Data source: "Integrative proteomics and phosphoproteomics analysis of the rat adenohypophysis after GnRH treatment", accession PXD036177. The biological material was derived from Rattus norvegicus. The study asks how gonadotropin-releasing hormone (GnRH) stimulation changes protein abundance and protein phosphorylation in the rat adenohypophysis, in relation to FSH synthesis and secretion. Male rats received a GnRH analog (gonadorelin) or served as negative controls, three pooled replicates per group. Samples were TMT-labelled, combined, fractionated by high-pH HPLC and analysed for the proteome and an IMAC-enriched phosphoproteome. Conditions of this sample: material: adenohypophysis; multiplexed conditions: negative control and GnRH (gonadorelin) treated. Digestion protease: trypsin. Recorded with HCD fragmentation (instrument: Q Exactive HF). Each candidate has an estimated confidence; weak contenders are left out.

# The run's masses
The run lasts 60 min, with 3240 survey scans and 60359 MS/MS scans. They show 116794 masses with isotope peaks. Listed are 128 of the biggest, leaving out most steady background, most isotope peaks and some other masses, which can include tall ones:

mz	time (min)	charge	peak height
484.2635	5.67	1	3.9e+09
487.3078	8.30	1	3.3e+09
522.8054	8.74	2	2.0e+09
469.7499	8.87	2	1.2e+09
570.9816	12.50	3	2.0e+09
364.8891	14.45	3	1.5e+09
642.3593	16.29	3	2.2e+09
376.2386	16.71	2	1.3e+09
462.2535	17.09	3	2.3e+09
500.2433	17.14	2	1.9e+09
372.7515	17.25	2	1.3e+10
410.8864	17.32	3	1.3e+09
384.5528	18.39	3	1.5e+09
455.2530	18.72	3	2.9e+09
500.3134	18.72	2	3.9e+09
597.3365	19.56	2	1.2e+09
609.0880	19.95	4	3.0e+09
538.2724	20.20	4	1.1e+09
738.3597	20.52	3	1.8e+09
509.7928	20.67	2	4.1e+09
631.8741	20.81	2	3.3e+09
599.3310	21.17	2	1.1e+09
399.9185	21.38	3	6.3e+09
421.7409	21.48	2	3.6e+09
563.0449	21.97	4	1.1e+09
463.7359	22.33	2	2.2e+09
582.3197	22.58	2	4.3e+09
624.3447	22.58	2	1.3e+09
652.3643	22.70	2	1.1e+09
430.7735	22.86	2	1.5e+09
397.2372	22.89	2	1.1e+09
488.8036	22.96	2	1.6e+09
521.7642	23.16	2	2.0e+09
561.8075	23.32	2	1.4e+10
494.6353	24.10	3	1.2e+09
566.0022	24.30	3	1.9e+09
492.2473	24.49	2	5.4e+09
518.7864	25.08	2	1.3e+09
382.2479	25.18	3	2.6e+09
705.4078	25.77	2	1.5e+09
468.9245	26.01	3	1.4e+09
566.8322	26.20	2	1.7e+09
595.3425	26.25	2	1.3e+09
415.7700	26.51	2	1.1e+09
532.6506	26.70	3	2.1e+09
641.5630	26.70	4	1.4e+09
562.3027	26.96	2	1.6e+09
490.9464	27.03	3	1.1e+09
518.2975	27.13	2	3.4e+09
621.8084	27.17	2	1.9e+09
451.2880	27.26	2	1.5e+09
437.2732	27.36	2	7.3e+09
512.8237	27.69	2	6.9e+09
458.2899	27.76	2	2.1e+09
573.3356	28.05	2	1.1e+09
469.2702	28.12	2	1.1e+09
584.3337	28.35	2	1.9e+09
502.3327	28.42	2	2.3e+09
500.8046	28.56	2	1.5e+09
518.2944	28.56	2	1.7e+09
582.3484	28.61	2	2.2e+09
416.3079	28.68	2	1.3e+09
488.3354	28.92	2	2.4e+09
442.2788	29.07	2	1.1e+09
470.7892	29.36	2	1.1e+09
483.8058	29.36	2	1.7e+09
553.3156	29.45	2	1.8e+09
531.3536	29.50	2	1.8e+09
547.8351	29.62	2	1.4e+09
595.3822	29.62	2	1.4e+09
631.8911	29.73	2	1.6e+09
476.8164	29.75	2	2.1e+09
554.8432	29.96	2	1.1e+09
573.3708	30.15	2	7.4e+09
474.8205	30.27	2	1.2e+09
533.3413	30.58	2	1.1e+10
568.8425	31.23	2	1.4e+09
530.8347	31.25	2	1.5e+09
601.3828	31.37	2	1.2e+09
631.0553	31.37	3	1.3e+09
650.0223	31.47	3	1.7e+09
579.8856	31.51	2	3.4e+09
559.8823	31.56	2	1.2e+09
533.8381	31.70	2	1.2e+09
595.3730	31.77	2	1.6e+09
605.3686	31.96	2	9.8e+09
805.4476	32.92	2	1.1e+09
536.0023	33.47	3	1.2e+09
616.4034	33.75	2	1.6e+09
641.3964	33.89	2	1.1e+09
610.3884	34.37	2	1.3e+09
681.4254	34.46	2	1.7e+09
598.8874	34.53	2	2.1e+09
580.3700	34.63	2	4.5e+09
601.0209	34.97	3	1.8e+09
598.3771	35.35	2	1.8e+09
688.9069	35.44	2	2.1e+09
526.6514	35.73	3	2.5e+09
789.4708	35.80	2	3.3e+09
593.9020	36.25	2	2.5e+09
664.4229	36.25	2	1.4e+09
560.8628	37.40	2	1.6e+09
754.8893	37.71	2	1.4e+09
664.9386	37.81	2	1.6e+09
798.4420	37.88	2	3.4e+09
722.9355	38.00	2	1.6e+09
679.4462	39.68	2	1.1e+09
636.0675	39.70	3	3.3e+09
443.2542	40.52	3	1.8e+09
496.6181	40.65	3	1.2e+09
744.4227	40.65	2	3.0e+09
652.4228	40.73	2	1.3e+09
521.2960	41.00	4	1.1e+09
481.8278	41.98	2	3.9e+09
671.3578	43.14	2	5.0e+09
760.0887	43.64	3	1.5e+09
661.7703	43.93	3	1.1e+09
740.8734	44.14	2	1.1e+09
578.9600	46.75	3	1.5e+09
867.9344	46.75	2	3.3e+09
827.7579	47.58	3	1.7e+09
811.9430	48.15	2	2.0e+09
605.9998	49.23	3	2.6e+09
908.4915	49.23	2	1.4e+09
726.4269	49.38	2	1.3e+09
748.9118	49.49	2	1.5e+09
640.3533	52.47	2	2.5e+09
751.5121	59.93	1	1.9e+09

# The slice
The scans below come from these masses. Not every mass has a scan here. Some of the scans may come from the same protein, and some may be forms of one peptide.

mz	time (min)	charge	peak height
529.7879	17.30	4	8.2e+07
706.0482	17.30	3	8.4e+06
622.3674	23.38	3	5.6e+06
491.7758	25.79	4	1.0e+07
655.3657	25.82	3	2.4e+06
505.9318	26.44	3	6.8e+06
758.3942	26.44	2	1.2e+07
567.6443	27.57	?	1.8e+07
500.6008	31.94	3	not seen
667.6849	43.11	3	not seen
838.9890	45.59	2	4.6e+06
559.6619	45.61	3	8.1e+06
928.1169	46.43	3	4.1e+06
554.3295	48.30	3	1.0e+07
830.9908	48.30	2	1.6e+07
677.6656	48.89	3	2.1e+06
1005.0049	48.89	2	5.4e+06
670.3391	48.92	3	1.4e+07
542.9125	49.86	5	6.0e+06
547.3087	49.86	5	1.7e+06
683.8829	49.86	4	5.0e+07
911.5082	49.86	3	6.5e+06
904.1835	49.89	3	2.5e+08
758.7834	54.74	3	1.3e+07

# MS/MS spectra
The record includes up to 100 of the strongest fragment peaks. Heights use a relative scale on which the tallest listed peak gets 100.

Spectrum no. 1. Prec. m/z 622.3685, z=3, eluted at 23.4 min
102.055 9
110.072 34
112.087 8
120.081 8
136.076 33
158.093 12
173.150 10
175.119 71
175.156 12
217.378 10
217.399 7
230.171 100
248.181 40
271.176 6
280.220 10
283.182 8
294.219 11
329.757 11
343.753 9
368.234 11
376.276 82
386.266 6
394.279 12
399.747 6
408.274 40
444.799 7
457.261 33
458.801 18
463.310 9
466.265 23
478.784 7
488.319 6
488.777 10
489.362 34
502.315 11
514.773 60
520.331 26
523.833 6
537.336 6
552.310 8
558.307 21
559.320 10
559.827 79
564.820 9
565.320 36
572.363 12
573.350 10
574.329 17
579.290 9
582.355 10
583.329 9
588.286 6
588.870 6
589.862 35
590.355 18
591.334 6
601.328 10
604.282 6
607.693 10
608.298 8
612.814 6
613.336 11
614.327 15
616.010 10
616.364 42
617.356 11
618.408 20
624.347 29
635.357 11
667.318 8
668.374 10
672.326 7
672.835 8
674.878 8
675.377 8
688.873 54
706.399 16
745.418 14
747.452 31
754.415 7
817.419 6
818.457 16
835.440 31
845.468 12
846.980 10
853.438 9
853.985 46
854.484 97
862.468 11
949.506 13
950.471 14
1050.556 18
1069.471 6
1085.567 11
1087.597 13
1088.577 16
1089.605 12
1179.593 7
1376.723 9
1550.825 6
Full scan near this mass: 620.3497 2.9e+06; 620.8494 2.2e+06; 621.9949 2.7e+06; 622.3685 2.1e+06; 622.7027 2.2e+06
Peak annotations:
- y1, 376.276
- y2, 489.362
- y3, 618.408
- y4, 747.452
- y5, 862.468
- y6, 949.506
- y7, 1050.556
- y8, 1179.593
- b1++, 294.219
- b2++, 343.753
- b3++, 408.274
- b4++, 458.801
- b5++, 502.315
- b6++, 559.827
- b7++, 624.347
- b8, 1376.723
- b8++, 688.873
- b9++, 745.418
- precursor-H2O+++, 616.364
- immonium E, 102.055
- tag ion, 230.171
Assignment: [+229.1629]-K[+229.1629]VETSDEEIK[+229.1629] (0.99)

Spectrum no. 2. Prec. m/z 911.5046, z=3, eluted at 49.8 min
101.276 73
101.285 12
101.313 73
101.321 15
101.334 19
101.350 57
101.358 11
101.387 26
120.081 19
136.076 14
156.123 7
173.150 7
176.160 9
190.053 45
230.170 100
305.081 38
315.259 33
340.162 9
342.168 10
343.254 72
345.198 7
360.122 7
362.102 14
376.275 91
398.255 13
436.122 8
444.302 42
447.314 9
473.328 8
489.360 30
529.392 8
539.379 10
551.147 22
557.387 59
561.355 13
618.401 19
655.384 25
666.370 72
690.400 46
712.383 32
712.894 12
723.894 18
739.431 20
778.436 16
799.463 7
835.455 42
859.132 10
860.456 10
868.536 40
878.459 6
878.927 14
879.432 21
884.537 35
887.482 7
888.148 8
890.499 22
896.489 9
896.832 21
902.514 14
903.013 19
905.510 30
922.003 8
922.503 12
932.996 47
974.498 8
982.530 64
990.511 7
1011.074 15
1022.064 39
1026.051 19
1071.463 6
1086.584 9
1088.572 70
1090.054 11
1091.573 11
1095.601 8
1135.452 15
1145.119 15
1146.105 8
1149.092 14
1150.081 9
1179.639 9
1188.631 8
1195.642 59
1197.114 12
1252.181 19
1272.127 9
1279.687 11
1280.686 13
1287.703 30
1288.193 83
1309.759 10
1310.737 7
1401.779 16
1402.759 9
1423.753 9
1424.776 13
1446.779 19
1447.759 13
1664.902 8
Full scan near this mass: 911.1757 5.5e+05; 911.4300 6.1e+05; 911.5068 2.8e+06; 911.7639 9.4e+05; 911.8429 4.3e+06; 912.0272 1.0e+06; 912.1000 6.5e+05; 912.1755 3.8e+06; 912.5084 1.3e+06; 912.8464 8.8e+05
Peak annotations:
- y1, 376.275
- y2, 447.314
- y3, 561.355
- y4, 690.400
- y7, 1309.759
- y7++, 655.384
- y8, 1446.779
- y8++, 723.894
- y12++, 932.996
- y13++, 990.511
- y15++, 1088.572
- y16++, 1145.119
- y17++, 1195.642
- b1, 343.254
- b2, 444.302
- b3, 557.387
- b6, 868.536
- b11, 1423.753
- b14++, 1022.064
- b15++, 1086.584
- b3-H2O, 539.379
- a1, 315.259
- a3, 529.392
- precursor-H2O+++, 905.510
- immonium F, 120.081
- tag ion, 230.170
Assignment: [+229.1629]-ITLPVDFVTADK[+229.1629]FDENAK[+229.1629], carrying a sodium ion in place of a proton (+21.982 Da) at an undetermined site (0.90)

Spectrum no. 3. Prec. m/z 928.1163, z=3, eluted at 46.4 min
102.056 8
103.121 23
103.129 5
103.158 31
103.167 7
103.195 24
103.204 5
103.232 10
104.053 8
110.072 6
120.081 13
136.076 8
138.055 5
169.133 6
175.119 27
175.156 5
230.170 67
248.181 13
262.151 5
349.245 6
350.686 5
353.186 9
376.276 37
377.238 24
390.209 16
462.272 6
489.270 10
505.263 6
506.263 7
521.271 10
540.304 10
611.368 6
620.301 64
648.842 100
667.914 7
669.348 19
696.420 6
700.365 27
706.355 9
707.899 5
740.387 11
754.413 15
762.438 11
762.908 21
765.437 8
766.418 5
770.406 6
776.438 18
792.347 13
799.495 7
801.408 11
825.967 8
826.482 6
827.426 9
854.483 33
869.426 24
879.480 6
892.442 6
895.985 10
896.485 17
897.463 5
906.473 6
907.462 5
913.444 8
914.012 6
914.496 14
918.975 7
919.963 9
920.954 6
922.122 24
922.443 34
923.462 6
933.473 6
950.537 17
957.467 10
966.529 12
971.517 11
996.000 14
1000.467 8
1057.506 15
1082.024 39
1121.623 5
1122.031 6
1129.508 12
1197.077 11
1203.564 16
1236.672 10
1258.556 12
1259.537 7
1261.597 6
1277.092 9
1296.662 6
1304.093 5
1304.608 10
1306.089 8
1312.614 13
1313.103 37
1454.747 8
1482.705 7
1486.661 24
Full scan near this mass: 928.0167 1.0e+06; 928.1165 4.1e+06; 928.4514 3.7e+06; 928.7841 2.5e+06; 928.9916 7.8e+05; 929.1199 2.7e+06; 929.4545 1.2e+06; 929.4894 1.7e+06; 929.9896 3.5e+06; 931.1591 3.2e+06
Peak annotations:
- y1, 175.119
- y2, 262.151
- y3, 390.209
- y5, 620.301
- y7, 792.347
- y9, 1296.662
- y9++, 648.842
- y10++, 706.355
- y11++, 762.908
- y12++, 827.426
- y14++, 957.467
- y16++, 1057.506
- y17++, 1122.031
- y18++, 1203.564
- b1, 377.238
- b2, 540.304
- b3, 669.348
- b4, 740.387
- b5, 869.426
- b6, 1000.467
- b7, 1129.508
- b8, 1258.556
- b10, 1486.661
- b12++, 996.000
- b14++, 1082.024
- b16++, 1197.077
- b18++, 1304.608
- a1, 349.245
- precursor-H2O+++, 922.122
- precursor-NH3+++, 922.443
- immonium E, 102.056
- immonium M, 104.053
- immonium F, 120.081
- immonium Y, 136.076
- tag ion, 230.170
Assignment: [+229.1629]-FYEAEMEELDFK[+229.1629]GDTEQSR (0.99)

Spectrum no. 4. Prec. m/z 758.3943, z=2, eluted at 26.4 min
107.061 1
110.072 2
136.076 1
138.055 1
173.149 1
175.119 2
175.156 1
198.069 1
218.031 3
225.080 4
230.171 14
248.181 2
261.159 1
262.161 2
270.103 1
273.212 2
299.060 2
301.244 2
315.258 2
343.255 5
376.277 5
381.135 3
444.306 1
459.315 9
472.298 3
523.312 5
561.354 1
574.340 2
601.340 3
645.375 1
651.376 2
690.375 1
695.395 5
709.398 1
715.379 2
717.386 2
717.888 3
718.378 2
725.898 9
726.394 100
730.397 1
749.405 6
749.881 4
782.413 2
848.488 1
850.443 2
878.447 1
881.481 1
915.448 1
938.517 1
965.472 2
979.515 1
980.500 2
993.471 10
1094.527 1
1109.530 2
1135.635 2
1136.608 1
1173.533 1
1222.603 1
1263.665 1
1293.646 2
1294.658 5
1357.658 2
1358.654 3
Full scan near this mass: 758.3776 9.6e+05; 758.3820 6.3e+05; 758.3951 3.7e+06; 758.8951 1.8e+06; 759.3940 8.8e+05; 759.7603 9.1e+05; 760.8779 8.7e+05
Peak annotations:
- y1, 376.277
- y2, 523.312
- y5, 915.448
- y7, 1173.533
- b1, 343.255
- b2, 472.298
- b3, 601.340
- b4, 715.379
- b5, 878.447
- b6, 993.471
- y2-CH4SO, 459.315
- y3-CH4SO, 574.340
- y7-CH4SO, 1109.530
- a1, 315.258
- a2, 444.306
- a6, 965.472
- precursor-CH4SO++, 726.394
- precursor-NH3++, 749.881
- immonium Y, 136.076
- tag ion, 230.171
Assignment: [+229.1629]-LEENYDM[+15.9949]K[+229.1629] (0.99)

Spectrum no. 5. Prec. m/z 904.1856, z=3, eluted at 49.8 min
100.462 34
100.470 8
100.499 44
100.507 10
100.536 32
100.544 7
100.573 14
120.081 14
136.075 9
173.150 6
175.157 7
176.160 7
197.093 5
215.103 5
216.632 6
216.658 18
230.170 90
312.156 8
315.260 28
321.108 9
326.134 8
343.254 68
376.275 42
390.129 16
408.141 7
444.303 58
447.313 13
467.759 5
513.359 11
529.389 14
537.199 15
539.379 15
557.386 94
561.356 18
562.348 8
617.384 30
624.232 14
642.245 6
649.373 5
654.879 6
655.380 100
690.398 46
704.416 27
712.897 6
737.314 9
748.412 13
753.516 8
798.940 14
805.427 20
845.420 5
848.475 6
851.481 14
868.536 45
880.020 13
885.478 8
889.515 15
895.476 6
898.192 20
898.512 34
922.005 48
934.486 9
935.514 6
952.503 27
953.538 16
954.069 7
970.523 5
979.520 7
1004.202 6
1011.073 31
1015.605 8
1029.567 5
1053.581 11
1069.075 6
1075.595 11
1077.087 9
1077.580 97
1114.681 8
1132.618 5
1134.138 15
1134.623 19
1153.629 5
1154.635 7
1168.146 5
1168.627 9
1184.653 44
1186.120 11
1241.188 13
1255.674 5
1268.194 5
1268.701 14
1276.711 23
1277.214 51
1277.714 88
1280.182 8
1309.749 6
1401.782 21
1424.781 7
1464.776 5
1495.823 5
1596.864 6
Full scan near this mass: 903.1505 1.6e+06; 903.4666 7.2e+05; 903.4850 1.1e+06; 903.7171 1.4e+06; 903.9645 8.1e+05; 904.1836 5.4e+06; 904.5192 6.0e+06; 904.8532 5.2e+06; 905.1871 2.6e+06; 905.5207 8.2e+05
Against scan 2, the neutral mass is about 21.96 Da lighter. Recurring here: that scan's b3, b6, y1, y2, y3, y4, y7 and y7++. Moved by the same mass, divided by the ion's charge: that scan's b11 to 1401.782, b14++ to 1011.073, b15++ to 1075.595, y12++ to 922.005, y13++ to 979.520.
Peak annotations:
- y1, 376.275
- y2, 447.313
- y3, 561.356
- y4, 690.398
- y5, 805.427
- y6, 952.503
- y7, 1309.749
- y7++, 655.380
- y8, 1424.781
- y8++, 712.897
- y9, 1495.823
- y9++, 748.412
- y10, 1596.864
- y10++, 798.940
- y11++, 848.475
- y12++, 922.005
- y13++, 979.520
- y15++, 1077.580
- y17++, 1184.653
- b1, 343.254
- b2, 444.303
- b3, 557.386
- b5, 753.516
- b6, 868.536
- b7, 1015.605
- b8, 1114.681
- b11, 1401.782
- b12++, 880.020
- b14++, 1011.073
- b15++, 1075.595
- b16++, 1132.618
- b17++, 1168.146
- y6-H2O, 934.486
- y13-H2O++, 970.523
- y15-NH3++, 1069.075
- b3-H2O, 539.379
- a1, 315.260
- a3, 529.389
- precursor-NH3+++, 898.512
- VD internal, 215.103
- PVD internal, 312.156
- immonium F, 120.081
- tag ion, 230.170
Assignment: [+229.1629]-ITLPVDFVTADK[+229.1629]FDENAK[+229.1629] (0.99)

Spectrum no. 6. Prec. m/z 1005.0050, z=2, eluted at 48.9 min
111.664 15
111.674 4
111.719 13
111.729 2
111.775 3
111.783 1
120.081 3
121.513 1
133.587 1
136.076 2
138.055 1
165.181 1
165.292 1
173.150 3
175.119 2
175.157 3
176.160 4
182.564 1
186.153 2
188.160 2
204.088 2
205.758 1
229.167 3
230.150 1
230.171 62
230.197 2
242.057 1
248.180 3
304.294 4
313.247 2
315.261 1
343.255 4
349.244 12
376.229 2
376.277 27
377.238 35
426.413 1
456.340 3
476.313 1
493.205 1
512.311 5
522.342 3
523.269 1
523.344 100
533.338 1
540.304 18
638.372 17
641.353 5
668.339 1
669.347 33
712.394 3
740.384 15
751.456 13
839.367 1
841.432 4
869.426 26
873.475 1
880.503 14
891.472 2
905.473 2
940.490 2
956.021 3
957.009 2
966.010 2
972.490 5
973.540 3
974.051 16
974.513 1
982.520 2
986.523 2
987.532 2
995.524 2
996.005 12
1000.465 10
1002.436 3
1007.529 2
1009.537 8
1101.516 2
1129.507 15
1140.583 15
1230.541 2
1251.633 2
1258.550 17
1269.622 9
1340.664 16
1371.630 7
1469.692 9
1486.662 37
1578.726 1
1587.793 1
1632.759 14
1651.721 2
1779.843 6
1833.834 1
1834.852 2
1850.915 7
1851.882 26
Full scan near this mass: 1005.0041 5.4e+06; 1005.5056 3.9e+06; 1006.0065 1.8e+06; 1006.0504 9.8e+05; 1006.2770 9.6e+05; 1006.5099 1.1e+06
Relative to scan 3, the neutral mass is about 773.33 Da lighter. The peaks in common include scan 3's b2, b3, b4, b5, b6, b7, b8 and b10.
Peak annotations:
- y1, 376.277
- y2, 523.344
- y3, 638.372
- y4, 751.456
- y5, 880.503
- y6, 1009.537
- y7, 1140.583
- y8, 1269.622
- y9, 1340.664
- y10, 1469.692
- y11, 1632.759
- b1, 377.238
- b2, 540.304
- b3, 669.347
- b4, 740.384
- b5, 869.426
- b6, 1000.465
- b7, 1129.507
- b8, 1258.550
- b9, 1371.630
- b10, 1486.662
- a1, 349.244
- a2, 512.311
- a3, 641.353
- a5, 841.432
- a7, 1101.516
- precursor-H2O++, 996.005
- immonium F, 120.081
- immonium Y, 136.076
- tag ion, 230.171
Assignment: [+229.1629]-FYEAEMEELDFK[+229.1629] (0.99)

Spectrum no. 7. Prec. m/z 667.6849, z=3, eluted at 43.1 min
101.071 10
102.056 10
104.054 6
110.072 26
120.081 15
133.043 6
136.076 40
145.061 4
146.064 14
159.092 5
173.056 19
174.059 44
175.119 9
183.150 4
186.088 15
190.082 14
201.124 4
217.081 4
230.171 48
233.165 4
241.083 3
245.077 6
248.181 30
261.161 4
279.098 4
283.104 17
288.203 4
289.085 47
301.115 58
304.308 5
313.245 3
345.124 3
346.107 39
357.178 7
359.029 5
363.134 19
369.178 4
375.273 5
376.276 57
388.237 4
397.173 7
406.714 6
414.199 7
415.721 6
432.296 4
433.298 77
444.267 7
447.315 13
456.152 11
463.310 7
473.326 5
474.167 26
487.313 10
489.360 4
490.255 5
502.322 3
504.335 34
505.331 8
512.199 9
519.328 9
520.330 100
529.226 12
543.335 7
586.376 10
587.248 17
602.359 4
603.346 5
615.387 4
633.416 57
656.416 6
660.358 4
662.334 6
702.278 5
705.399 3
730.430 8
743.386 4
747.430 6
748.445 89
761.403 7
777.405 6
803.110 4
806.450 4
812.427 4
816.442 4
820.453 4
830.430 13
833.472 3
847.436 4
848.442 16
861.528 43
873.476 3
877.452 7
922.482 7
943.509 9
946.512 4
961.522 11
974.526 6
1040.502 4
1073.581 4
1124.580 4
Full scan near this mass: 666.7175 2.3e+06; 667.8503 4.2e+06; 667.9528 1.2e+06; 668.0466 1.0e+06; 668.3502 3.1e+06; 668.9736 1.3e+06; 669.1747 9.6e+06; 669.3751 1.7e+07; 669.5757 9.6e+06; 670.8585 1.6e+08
Peak annotations:
- y1, 376.276
- y2, 447.315
- y3, 504.335
- y6, 877.452
- y7, 1040.502
- b2, 490.255
- b3, 603.346
- b4, 660.358
- b5, 761.403
- b6, 848.442
- b7, 961.522
- b8, 1124.580
- y3-NH3, 487.313
- y10-H2O++, 662.334
- b5-H2O, 743.386
- b6-H2O, 830.430
- b7-H2O, 943.509
- immonium E, 102.056
- immonium M, 104.054
- immonium Y, 136.076
- tag ion, 230.171
Assignment: [+229.1629]-MEIGTSLYDEEGAK[+229.1629] (0.90)

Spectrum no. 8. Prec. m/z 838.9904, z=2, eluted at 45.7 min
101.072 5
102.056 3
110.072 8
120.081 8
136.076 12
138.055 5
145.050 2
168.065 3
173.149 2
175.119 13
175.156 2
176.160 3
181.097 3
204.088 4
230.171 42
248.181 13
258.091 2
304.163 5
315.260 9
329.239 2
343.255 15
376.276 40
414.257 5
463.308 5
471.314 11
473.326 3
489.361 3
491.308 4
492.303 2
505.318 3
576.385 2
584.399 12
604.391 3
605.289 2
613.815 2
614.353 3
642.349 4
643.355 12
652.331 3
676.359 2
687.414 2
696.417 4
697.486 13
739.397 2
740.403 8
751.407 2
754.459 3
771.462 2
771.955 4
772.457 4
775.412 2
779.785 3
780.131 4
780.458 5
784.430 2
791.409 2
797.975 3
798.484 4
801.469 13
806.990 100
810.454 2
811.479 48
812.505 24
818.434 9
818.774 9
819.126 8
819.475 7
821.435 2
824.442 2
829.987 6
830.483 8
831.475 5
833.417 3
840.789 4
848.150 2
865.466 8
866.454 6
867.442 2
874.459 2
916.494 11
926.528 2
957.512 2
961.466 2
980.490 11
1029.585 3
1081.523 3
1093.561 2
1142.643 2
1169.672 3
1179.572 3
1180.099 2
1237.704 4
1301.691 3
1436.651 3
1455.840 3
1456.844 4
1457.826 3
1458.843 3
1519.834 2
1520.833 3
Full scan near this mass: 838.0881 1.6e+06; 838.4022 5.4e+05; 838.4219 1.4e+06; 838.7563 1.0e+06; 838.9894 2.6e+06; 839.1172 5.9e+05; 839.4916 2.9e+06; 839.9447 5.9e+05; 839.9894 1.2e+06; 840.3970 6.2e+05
Peak annotations:
- y1, 376.276
- y2, 491.308
- y3, 604.391
- y5, 865.466
- y6, 980.490
- y7, 1093.561
- b1, 343.255
- b2, 471.314
- b3, 584.399
- b4, 697.486
- b5, 812.505
- b9, 1301.691
- y5-CH4SO, 801.469
- y6-CH4SO, 916.494
- y7-CH4SO, 1029.585
- b9-CH4SO, 1237.704
- a1, 315.260
- precursor-CH4SO++, 806.990
- precursor-H2O++, 829.987
- precursor-NH3++, 830.483
- immonium Q, 101.072
- tag ion, 230.171
Assignment: [+229.1629]-IQLIN[+0.9840]NM[+15.9949]LDK[+229.1629] (0.99)

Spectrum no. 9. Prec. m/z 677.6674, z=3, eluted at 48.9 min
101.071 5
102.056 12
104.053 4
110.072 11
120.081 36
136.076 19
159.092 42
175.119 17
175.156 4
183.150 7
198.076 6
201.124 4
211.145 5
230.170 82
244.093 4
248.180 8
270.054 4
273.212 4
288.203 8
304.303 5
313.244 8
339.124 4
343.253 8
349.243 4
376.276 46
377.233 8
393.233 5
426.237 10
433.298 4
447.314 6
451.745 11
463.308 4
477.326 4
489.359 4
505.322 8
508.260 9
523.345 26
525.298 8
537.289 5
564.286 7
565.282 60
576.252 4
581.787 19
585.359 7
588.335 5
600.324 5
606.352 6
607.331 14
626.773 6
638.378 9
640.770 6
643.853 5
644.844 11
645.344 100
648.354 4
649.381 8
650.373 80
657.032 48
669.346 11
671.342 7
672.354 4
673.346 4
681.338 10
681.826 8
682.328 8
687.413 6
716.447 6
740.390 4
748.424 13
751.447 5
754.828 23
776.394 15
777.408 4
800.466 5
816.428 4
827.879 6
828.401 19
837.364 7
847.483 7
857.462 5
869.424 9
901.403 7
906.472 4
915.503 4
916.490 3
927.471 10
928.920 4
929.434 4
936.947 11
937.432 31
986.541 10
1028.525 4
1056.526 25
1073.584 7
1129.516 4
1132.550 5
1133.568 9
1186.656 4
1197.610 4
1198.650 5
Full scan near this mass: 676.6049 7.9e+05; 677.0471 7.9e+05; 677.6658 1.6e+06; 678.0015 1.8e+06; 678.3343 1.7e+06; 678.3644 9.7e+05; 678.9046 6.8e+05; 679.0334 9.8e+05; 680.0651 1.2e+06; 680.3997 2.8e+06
Relative to scan 6, the neutral mass is about 21.98 Da heavier. Recurring here: scan 6's b3, b4, b5, b7, y1, y2, y3 and y4.
Peak annotations:
- y1, 376.276
- y2, 523.345
- y3, 638.378
- y4, 751.447
- y5++, 451.745
- y7++, 581.787
- y9++, 681.826
- y11++, 827.879
- b3, 669.346
- b4, 740.390
- b5, 869.424
- b7, 1129.516
- a1, 349.243
- immonium E, 102.056
- immonium M, 104.053
- immonium F, 120.081
- immonium Y, 136.076
- tag ion, 230.170
- y9++ 13C, 682.328
Assignment: [+229.1629]-FYEAEMEELDFK[+229.1629] and a sodium ion in place of a proton (+21.982 Da), position not fixed by the fragments (0.90)

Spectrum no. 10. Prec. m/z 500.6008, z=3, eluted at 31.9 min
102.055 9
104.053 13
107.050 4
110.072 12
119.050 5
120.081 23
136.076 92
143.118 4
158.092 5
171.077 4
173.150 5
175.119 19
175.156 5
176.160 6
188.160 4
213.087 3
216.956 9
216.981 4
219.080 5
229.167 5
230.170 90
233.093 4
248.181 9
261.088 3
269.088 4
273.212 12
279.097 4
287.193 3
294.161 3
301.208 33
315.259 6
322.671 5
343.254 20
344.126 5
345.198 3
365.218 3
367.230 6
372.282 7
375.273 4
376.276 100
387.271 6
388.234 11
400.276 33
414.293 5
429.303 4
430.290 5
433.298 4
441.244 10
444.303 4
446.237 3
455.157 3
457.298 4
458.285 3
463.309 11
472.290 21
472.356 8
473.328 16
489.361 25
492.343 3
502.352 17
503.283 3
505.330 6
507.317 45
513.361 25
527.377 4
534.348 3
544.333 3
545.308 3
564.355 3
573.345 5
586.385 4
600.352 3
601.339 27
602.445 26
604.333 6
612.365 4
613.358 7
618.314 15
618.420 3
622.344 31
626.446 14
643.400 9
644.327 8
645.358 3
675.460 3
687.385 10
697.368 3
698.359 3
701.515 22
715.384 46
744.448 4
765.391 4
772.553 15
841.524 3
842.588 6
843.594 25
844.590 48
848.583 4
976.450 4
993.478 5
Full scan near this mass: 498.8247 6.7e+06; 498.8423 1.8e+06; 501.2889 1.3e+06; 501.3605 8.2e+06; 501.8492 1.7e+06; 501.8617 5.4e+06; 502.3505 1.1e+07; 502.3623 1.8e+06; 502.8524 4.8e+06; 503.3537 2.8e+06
Relative to scan 4, this peptide measures about 15.99 Da lighter. Recurring here: that scan's b1, b3, b4, b6 and y1. Moved by the same mass: scan 4's y2 to 507.317.
Peak annotations:
- y1, 376.276
- y2, 507.317
- y3, 622.344
- b1, 343.254
- b3, 601.339
- b4, 715.384
- b6, 993.478
- y3-H2O, 604.333
- b4-H2O, 697.368
- b4-NH3, 698.359
- b6-NH3, 976.450
- a1, 315.259
- a2, 444.303
- a3, 573.345
- a4, 687.385
- immonium E, 102.055
- immonium M, 104.053
- immonium Y, 136.076
- tag ion, 230.170
Assignment: [+229.1629]-LEENYDMK[+229.1629] (0.99)

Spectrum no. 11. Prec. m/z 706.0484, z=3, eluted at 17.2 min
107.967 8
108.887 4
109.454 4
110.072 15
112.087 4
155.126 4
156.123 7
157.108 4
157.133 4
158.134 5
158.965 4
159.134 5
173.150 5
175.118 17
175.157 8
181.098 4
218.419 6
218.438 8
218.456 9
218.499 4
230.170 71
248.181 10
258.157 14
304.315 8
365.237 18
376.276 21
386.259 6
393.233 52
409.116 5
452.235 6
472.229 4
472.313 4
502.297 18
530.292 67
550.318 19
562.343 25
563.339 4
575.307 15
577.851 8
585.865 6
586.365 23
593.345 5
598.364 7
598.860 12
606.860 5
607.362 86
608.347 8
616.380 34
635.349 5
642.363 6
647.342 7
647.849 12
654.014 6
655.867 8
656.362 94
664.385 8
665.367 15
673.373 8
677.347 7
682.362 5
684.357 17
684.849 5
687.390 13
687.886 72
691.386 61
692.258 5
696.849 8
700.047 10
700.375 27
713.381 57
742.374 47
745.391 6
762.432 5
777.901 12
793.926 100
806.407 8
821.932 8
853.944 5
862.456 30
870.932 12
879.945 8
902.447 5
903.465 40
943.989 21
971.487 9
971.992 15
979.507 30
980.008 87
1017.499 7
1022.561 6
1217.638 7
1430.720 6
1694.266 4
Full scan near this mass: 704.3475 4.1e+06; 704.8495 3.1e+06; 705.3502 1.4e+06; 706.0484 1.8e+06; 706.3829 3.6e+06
Peak annotations:
- y1, 376.276
- y3, 562.343
- y4, 691.386
- y5, 806.407
- y6, 903.465
- y6++, 452.235
- y7, 1017.499
- y8++, 687.886
- y9++, 745.391
- y10++, 793.926
- y11++, 862.456
- y11+++, 575.307
- b1, 393.233
- b2, 530.292
- b4, 742.374
- b5++, 550.318
- b7++, 655.867
- b8++, 713.381
- b9++, 777.901
- b11++, 870.932
- y4-H2O, 673.373
- y11-NH3++, 853.944
- a1, 365.237
- a2, 502.297
- precursor-H2O+++, 700.047
- precursor-NH3+++, 700.375
- immonium H, 110.072
- tag ion, 230.170
Assignment: [+229.1629]-YHPDK[+229.1629]NPDEGEK[+229.1629] (0.99)

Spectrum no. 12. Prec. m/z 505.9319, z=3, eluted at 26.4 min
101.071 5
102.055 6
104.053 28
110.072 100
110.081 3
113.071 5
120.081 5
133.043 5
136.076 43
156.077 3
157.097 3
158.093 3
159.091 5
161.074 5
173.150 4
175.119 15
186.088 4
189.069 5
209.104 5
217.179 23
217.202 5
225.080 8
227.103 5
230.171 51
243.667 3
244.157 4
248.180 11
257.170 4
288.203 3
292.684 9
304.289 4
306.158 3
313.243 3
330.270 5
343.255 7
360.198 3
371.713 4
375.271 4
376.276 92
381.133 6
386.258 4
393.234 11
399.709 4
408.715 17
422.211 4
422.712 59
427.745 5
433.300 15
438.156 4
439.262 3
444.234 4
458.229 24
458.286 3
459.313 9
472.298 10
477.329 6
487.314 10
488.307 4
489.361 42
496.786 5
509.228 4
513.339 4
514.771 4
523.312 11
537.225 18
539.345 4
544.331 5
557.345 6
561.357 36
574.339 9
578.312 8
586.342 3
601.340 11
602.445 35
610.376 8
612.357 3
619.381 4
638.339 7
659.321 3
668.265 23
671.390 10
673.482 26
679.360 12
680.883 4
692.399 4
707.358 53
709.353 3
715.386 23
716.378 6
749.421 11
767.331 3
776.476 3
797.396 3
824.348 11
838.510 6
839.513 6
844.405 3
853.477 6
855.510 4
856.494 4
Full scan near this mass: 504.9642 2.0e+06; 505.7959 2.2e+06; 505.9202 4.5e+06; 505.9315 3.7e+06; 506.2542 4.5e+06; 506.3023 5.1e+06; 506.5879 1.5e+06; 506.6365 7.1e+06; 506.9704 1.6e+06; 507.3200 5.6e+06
The same neutral mass as scan 4, in a different charge state and at about the same time. The peaks in common include that scan's b1, b2, b3, b4, y1 and y2.
Peak annotations:
- y1, 376.276
- y2, 523.312
- y3, 638.339
- y5++, 458.229
- b1, 343.255
- b2, 472.298
- b3, 601.340
- b4, 715.386
- y2-CH4SO, 459.313
- y3-CH4SO, 574.339
- immonium E, 102.055
- immonium M, 104.053
- immonium Y, 136.076
- tag ion, 230.171
Assignment: [+229.1629]-LEENYDM[+15.9949]K[+229.1629] (0.99)

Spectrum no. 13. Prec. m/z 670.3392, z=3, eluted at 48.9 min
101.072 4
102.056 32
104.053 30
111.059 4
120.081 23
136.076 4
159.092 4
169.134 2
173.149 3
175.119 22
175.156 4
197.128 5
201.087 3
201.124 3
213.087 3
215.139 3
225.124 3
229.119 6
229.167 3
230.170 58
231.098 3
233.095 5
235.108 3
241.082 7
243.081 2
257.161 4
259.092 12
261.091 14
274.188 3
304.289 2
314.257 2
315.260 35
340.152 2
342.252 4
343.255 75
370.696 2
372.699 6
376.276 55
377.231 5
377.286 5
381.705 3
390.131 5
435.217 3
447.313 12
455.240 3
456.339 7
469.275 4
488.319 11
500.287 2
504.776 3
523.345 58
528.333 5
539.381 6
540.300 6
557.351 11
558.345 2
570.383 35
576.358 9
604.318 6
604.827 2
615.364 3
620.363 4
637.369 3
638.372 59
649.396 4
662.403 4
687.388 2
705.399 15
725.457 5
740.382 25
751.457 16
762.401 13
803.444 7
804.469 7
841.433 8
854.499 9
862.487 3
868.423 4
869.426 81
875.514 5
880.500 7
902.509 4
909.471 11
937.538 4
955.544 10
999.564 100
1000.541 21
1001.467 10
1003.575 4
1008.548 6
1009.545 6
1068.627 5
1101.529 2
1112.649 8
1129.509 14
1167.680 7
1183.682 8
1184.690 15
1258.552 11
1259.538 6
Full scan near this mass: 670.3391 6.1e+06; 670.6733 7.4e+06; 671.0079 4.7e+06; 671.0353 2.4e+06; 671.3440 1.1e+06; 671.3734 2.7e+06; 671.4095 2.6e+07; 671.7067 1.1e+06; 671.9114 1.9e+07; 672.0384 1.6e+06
The same neutral mass as scan 6, in a different charge state and at about the same time. Shared peaks include that scan's b7, b8, y1, y2, y3, y4, y5 and y6.
Peak annotations:
- y1, 376.276
- y2, 523.345
- y3, 638.372
- y4, 751.457
- y5, 880.500
- y6, 1009.545
- b2, 540.300
- b4, 740.382
- b5, 869.426
- b7, 1129.509
- b8, 1258.552
- y3-H2O, 620.363
- y5-H2O, 862.487
- a5, 841.433
- EME internal, 390.131
- immonium E, 102.056
- immonium M, 104.053
- immonium F, 120.081
- immonium Y, 136.076
- tag ion, 230.170
Assignment: [+229.1629]-FYEAEMEELDFK[+229.1629] (0.99)

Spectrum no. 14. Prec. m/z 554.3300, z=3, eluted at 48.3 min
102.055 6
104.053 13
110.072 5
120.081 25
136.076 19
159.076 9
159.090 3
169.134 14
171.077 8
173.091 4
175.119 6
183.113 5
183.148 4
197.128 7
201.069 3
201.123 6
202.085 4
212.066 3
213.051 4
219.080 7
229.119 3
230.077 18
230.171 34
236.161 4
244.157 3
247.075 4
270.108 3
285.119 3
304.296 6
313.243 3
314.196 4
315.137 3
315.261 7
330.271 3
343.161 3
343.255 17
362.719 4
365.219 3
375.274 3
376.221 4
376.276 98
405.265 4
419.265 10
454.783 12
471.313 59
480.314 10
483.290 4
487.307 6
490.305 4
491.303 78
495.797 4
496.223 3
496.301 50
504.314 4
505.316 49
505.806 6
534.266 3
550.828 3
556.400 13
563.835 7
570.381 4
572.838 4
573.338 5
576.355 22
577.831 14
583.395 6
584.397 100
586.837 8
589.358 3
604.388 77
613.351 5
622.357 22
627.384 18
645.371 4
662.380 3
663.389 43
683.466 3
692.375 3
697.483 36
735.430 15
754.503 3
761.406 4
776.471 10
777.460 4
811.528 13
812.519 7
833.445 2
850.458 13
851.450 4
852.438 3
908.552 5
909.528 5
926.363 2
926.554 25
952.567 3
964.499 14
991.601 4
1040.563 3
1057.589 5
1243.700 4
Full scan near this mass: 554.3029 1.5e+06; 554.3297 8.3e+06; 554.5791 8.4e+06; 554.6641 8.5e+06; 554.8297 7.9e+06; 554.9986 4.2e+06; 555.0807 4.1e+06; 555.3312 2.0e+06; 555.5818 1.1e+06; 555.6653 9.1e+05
Against scan 8, this peptide measures about 16.00 Da lighter. The peaks in common include that scan's b1, b2, b3, b4, y1, y2 and y3. Moved by the same mass: scan 8's y6 to 964.499.
Peak annotations:
- y1, 376.276
- y2, 491.303
- y3, 604.388
- y4, 735.430
- y5, 850.458
- y6, 964.499
- b1, 343.255
- b2, 471.313
- b3, 584.397
- b4, 697.483
- b5, 811.528
- b6, 926.554
- b7, 1057.589
- y8-H2O++, 586.837
- b6-NH3, 909.528
- b7-NH3, 1040.563
- a1, 315.261
- a3, 556.400
- LD-CO internal, 201.123
- N[+0.9840]M-CO internal, 219.080
- LD internal, 229.119
- NN[+0.9840] internal, 230.077
- N[+0.9840]M internal, 247.075
- INN[+0.9840] internal, 343.161
- immonium M, 104.053
- tag ion, 230.171
Assignment: [+229.1629]-IQLINN[+0.9840]MLDK[+229.1629] (0.98)

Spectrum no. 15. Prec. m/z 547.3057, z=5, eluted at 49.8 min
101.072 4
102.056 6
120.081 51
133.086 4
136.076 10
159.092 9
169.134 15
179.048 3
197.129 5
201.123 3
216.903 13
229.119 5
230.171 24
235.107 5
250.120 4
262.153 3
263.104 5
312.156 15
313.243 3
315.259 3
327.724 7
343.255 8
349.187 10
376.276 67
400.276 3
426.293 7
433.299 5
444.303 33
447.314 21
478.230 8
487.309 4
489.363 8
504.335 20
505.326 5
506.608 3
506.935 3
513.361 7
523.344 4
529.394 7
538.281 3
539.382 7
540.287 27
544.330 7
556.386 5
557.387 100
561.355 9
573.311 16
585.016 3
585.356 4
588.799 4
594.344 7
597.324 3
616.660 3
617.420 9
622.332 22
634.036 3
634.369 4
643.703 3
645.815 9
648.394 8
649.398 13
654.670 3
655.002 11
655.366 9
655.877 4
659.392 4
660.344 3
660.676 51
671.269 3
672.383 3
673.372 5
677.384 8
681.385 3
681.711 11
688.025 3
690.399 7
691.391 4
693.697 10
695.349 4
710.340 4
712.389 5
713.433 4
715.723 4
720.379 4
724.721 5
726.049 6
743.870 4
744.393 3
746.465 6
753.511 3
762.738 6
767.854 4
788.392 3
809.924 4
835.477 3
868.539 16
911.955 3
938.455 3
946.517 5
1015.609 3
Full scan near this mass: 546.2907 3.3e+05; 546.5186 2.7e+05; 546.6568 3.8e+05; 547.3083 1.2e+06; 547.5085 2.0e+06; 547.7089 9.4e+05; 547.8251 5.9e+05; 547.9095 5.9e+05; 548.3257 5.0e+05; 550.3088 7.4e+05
The same neutral mass as scan 2, at another charge and at about the same time. Recurring here: that scan's b1, b2, b3, b6, y1, y2, y3 and y4.
Peak annotations:
- y1, 376.276
- y2, 447.314
- y3, 561.355
- y4, 690.399
- y9+++, 506.608
- y10++, 809.924
- y10+++, 540.287
- y11+++, 573.311
- y12+++, 622.332
- y13+++, 660.676
- y14+++, 693.697
- y15+++, 726.049
- b1, 343.255
- b2, 444.303
- b3, 557.387
- b5, 753.511
- b6, 868.539
- b7, 1015.609
- y3-NH3, 544.330
- y4-H2O, 672.383
- y4-NH3, 673.372
- b2-H2O, 426.293
- b3-H2O, 539.382
- a1, 315.259
- a3, 529.394
- PV-CO internal, 169.134
- PV internal, 197.129
- VT internal, 201.123
- DF-CO internal, 235.107
- DF internal, 263.104
- PVD internal, 312.156
- immonium E, 102.056
- immonium F, 120.081
- tag ion, 230.171
Assignment: [+229.1629]-ITLPVDFVTADK[+229.1629]FDENAK[+229.1629] plus a sodium ion in place of a proton (+21.982 Da), site not determined (0.90)

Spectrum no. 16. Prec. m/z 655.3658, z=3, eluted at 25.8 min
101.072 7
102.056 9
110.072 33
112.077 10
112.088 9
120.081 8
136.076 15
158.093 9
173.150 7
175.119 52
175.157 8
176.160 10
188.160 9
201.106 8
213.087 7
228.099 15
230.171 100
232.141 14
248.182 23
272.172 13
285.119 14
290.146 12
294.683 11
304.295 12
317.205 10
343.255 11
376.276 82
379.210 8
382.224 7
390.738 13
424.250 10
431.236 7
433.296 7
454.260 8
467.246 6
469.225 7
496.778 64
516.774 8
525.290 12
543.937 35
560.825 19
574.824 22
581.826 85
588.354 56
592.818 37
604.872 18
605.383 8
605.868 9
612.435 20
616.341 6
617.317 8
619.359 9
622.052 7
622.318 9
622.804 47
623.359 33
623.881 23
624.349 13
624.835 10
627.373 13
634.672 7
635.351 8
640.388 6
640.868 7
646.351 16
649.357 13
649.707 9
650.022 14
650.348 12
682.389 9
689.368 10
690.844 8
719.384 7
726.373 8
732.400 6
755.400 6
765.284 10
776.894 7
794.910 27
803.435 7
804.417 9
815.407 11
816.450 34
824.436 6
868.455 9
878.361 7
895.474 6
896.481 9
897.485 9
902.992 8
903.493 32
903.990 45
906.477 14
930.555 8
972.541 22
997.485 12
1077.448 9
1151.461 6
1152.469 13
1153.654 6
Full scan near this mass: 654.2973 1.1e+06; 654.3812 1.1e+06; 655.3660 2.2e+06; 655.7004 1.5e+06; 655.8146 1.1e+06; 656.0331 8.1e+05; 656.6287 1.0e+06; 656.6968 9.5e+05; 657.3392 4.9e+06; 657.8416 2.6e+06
Peak annotations:
- y1, 376.276
- y3, 588.354
- y3++, 294.683
- y5, 816.450
- y7, 972.541
- y9++, 592.818
- b1, 317.205
- b2, 454.260
- b5++, 390.738
- b7++, 496.778
- b8++, 525.290
- b9++, 574.824
- b13++, 794.910
- b5-NH3++, 382.224
- b8-NH3++, 516.774
- precursor-H2O+++, 649.357
- immonium H, 110.072
- immonium R-NH3, 112.088
- tag ion, 230.171
Assignment: [+229.1629]-SHLGRPDGVPMPDK[+229.1629] (0.99)

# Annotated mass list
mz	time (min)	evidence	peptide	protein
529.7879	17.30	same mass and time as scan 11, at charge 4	[+229.1629]-YHPDK[+229.1629]NPDEGEK[+229.1629]	Dnaja4
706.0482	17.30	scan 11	[+229.1629]-YHPDK[+229.1629]NPDEGEK[+229.1629]	Dnaja4
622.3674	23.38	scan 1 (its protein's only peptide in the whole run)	[+229.1629]-K[+229.1629]VETSDEEIK[+229.1629]	Ephx1 (rests on one peptide)
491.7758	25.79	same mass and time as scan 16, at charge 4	[+229.1629]-SHLGRPDGVPMPDK[+229.1629]	Pgk1
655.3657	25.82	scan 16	[+229.1629]-SHLGRPDGVPMPDK[+229.1629]	Pgk1
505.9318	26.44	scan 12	[+229.1629]-LEENYDM[+15.9949]K[+229.1629]	Serpinb6a
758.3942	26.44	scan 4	[+229.1629]-LEENYDM[+15.9949]K[+229.1629]	Serpinb6a
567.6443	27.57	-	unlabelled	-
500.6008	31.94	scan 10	[+229.1629]-LEENYDMK[+229.1629]	Serpinb6a
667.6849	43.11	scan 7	[+229.1629]-MEIGTSLYDEEGAK[+229.1629]	Pgk1
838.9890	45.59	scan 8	[+229.1629]-IQLIN[+0.9840]NM[+15.9949]LDK[+229.1629]	Pgk1
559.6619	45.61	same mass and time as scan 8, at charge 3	[+229.1629]-IQLIN[+0.9840]NM[+15.9949]LDK[+229.1629]	Pgk1
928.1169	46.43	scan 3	[+229.1629]-FYEAEMEELDFK[+229.1629]GDTEQSR	Serpinb6a
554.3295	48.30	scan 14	[+229.1629]-IQLINN[+0.9840]MLDK[+229.1629]	Pgk1
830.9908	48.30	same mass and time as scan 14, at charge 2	[+229.1629]-IQLINN[+0.9840]MLDK[+229.1629]	Pgk1
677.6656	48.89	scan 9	[+229.1629]-FYEAEMEELDFK[+229.1629] with a sodium ion in place of a proton (+21.982 Da) (unlocalised)	Serpinb6a
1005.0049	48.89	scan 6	[+229.1629]-FYEAEMEELDFK[+229.1629]	Serpinb6a
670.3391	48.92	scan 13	[+229.1629]-FYEAEMEELDFK[+229.1629]	Serpinb6a
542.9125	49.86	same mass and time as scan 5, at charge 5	[+229.1629]-ITLPVDFVTADK[+229.1629]FDENAK[+229.1629]	Pgk1
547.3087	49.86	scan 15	[+229.1629]-ITLPVDFVTADK[+229.1629]FDENAK[+229.1629] + a sodium ion in place of a proton (+21.982 Da) (site open)	Pgk1
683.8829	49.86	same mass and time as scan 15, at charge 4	[+229.1629]-ITLPVDFVTADK[+229.1629]FDENAK[+229.1629] plus a sodium ion in place of a proton (+21.982 Da), site not determined	Pgk1
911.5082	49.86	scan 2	[+229.1629]-ITLPVDFVTADK[+229.1629]FDENAK[+229.1629] + a sodium ion in place of a proton (+21.982 Da) (site open)	Pgk1
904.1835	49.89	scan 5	[+229.1629]-ITLPVDFVTADK[+229.1629]FDENAK[+229.1629]	Pgk1
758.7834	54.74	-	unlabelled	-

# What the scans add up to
- Scans 2, 5, 7, 8, 14, 15 and 16: 4 peptides of Phosphoglycerate kinase 1 (Pgk1, P16617). These scans cover residues 62-75, 221-230, 251-264 and 280-297 of its 417 residues.
- Scans 3, 4, 6, 9, 10, 12 and 13: 3 peptides of Serpin B6 (Serpinb6a, A0ABK0LM84). These scans cover residues 179-197 and 342-349 of its 443 residues.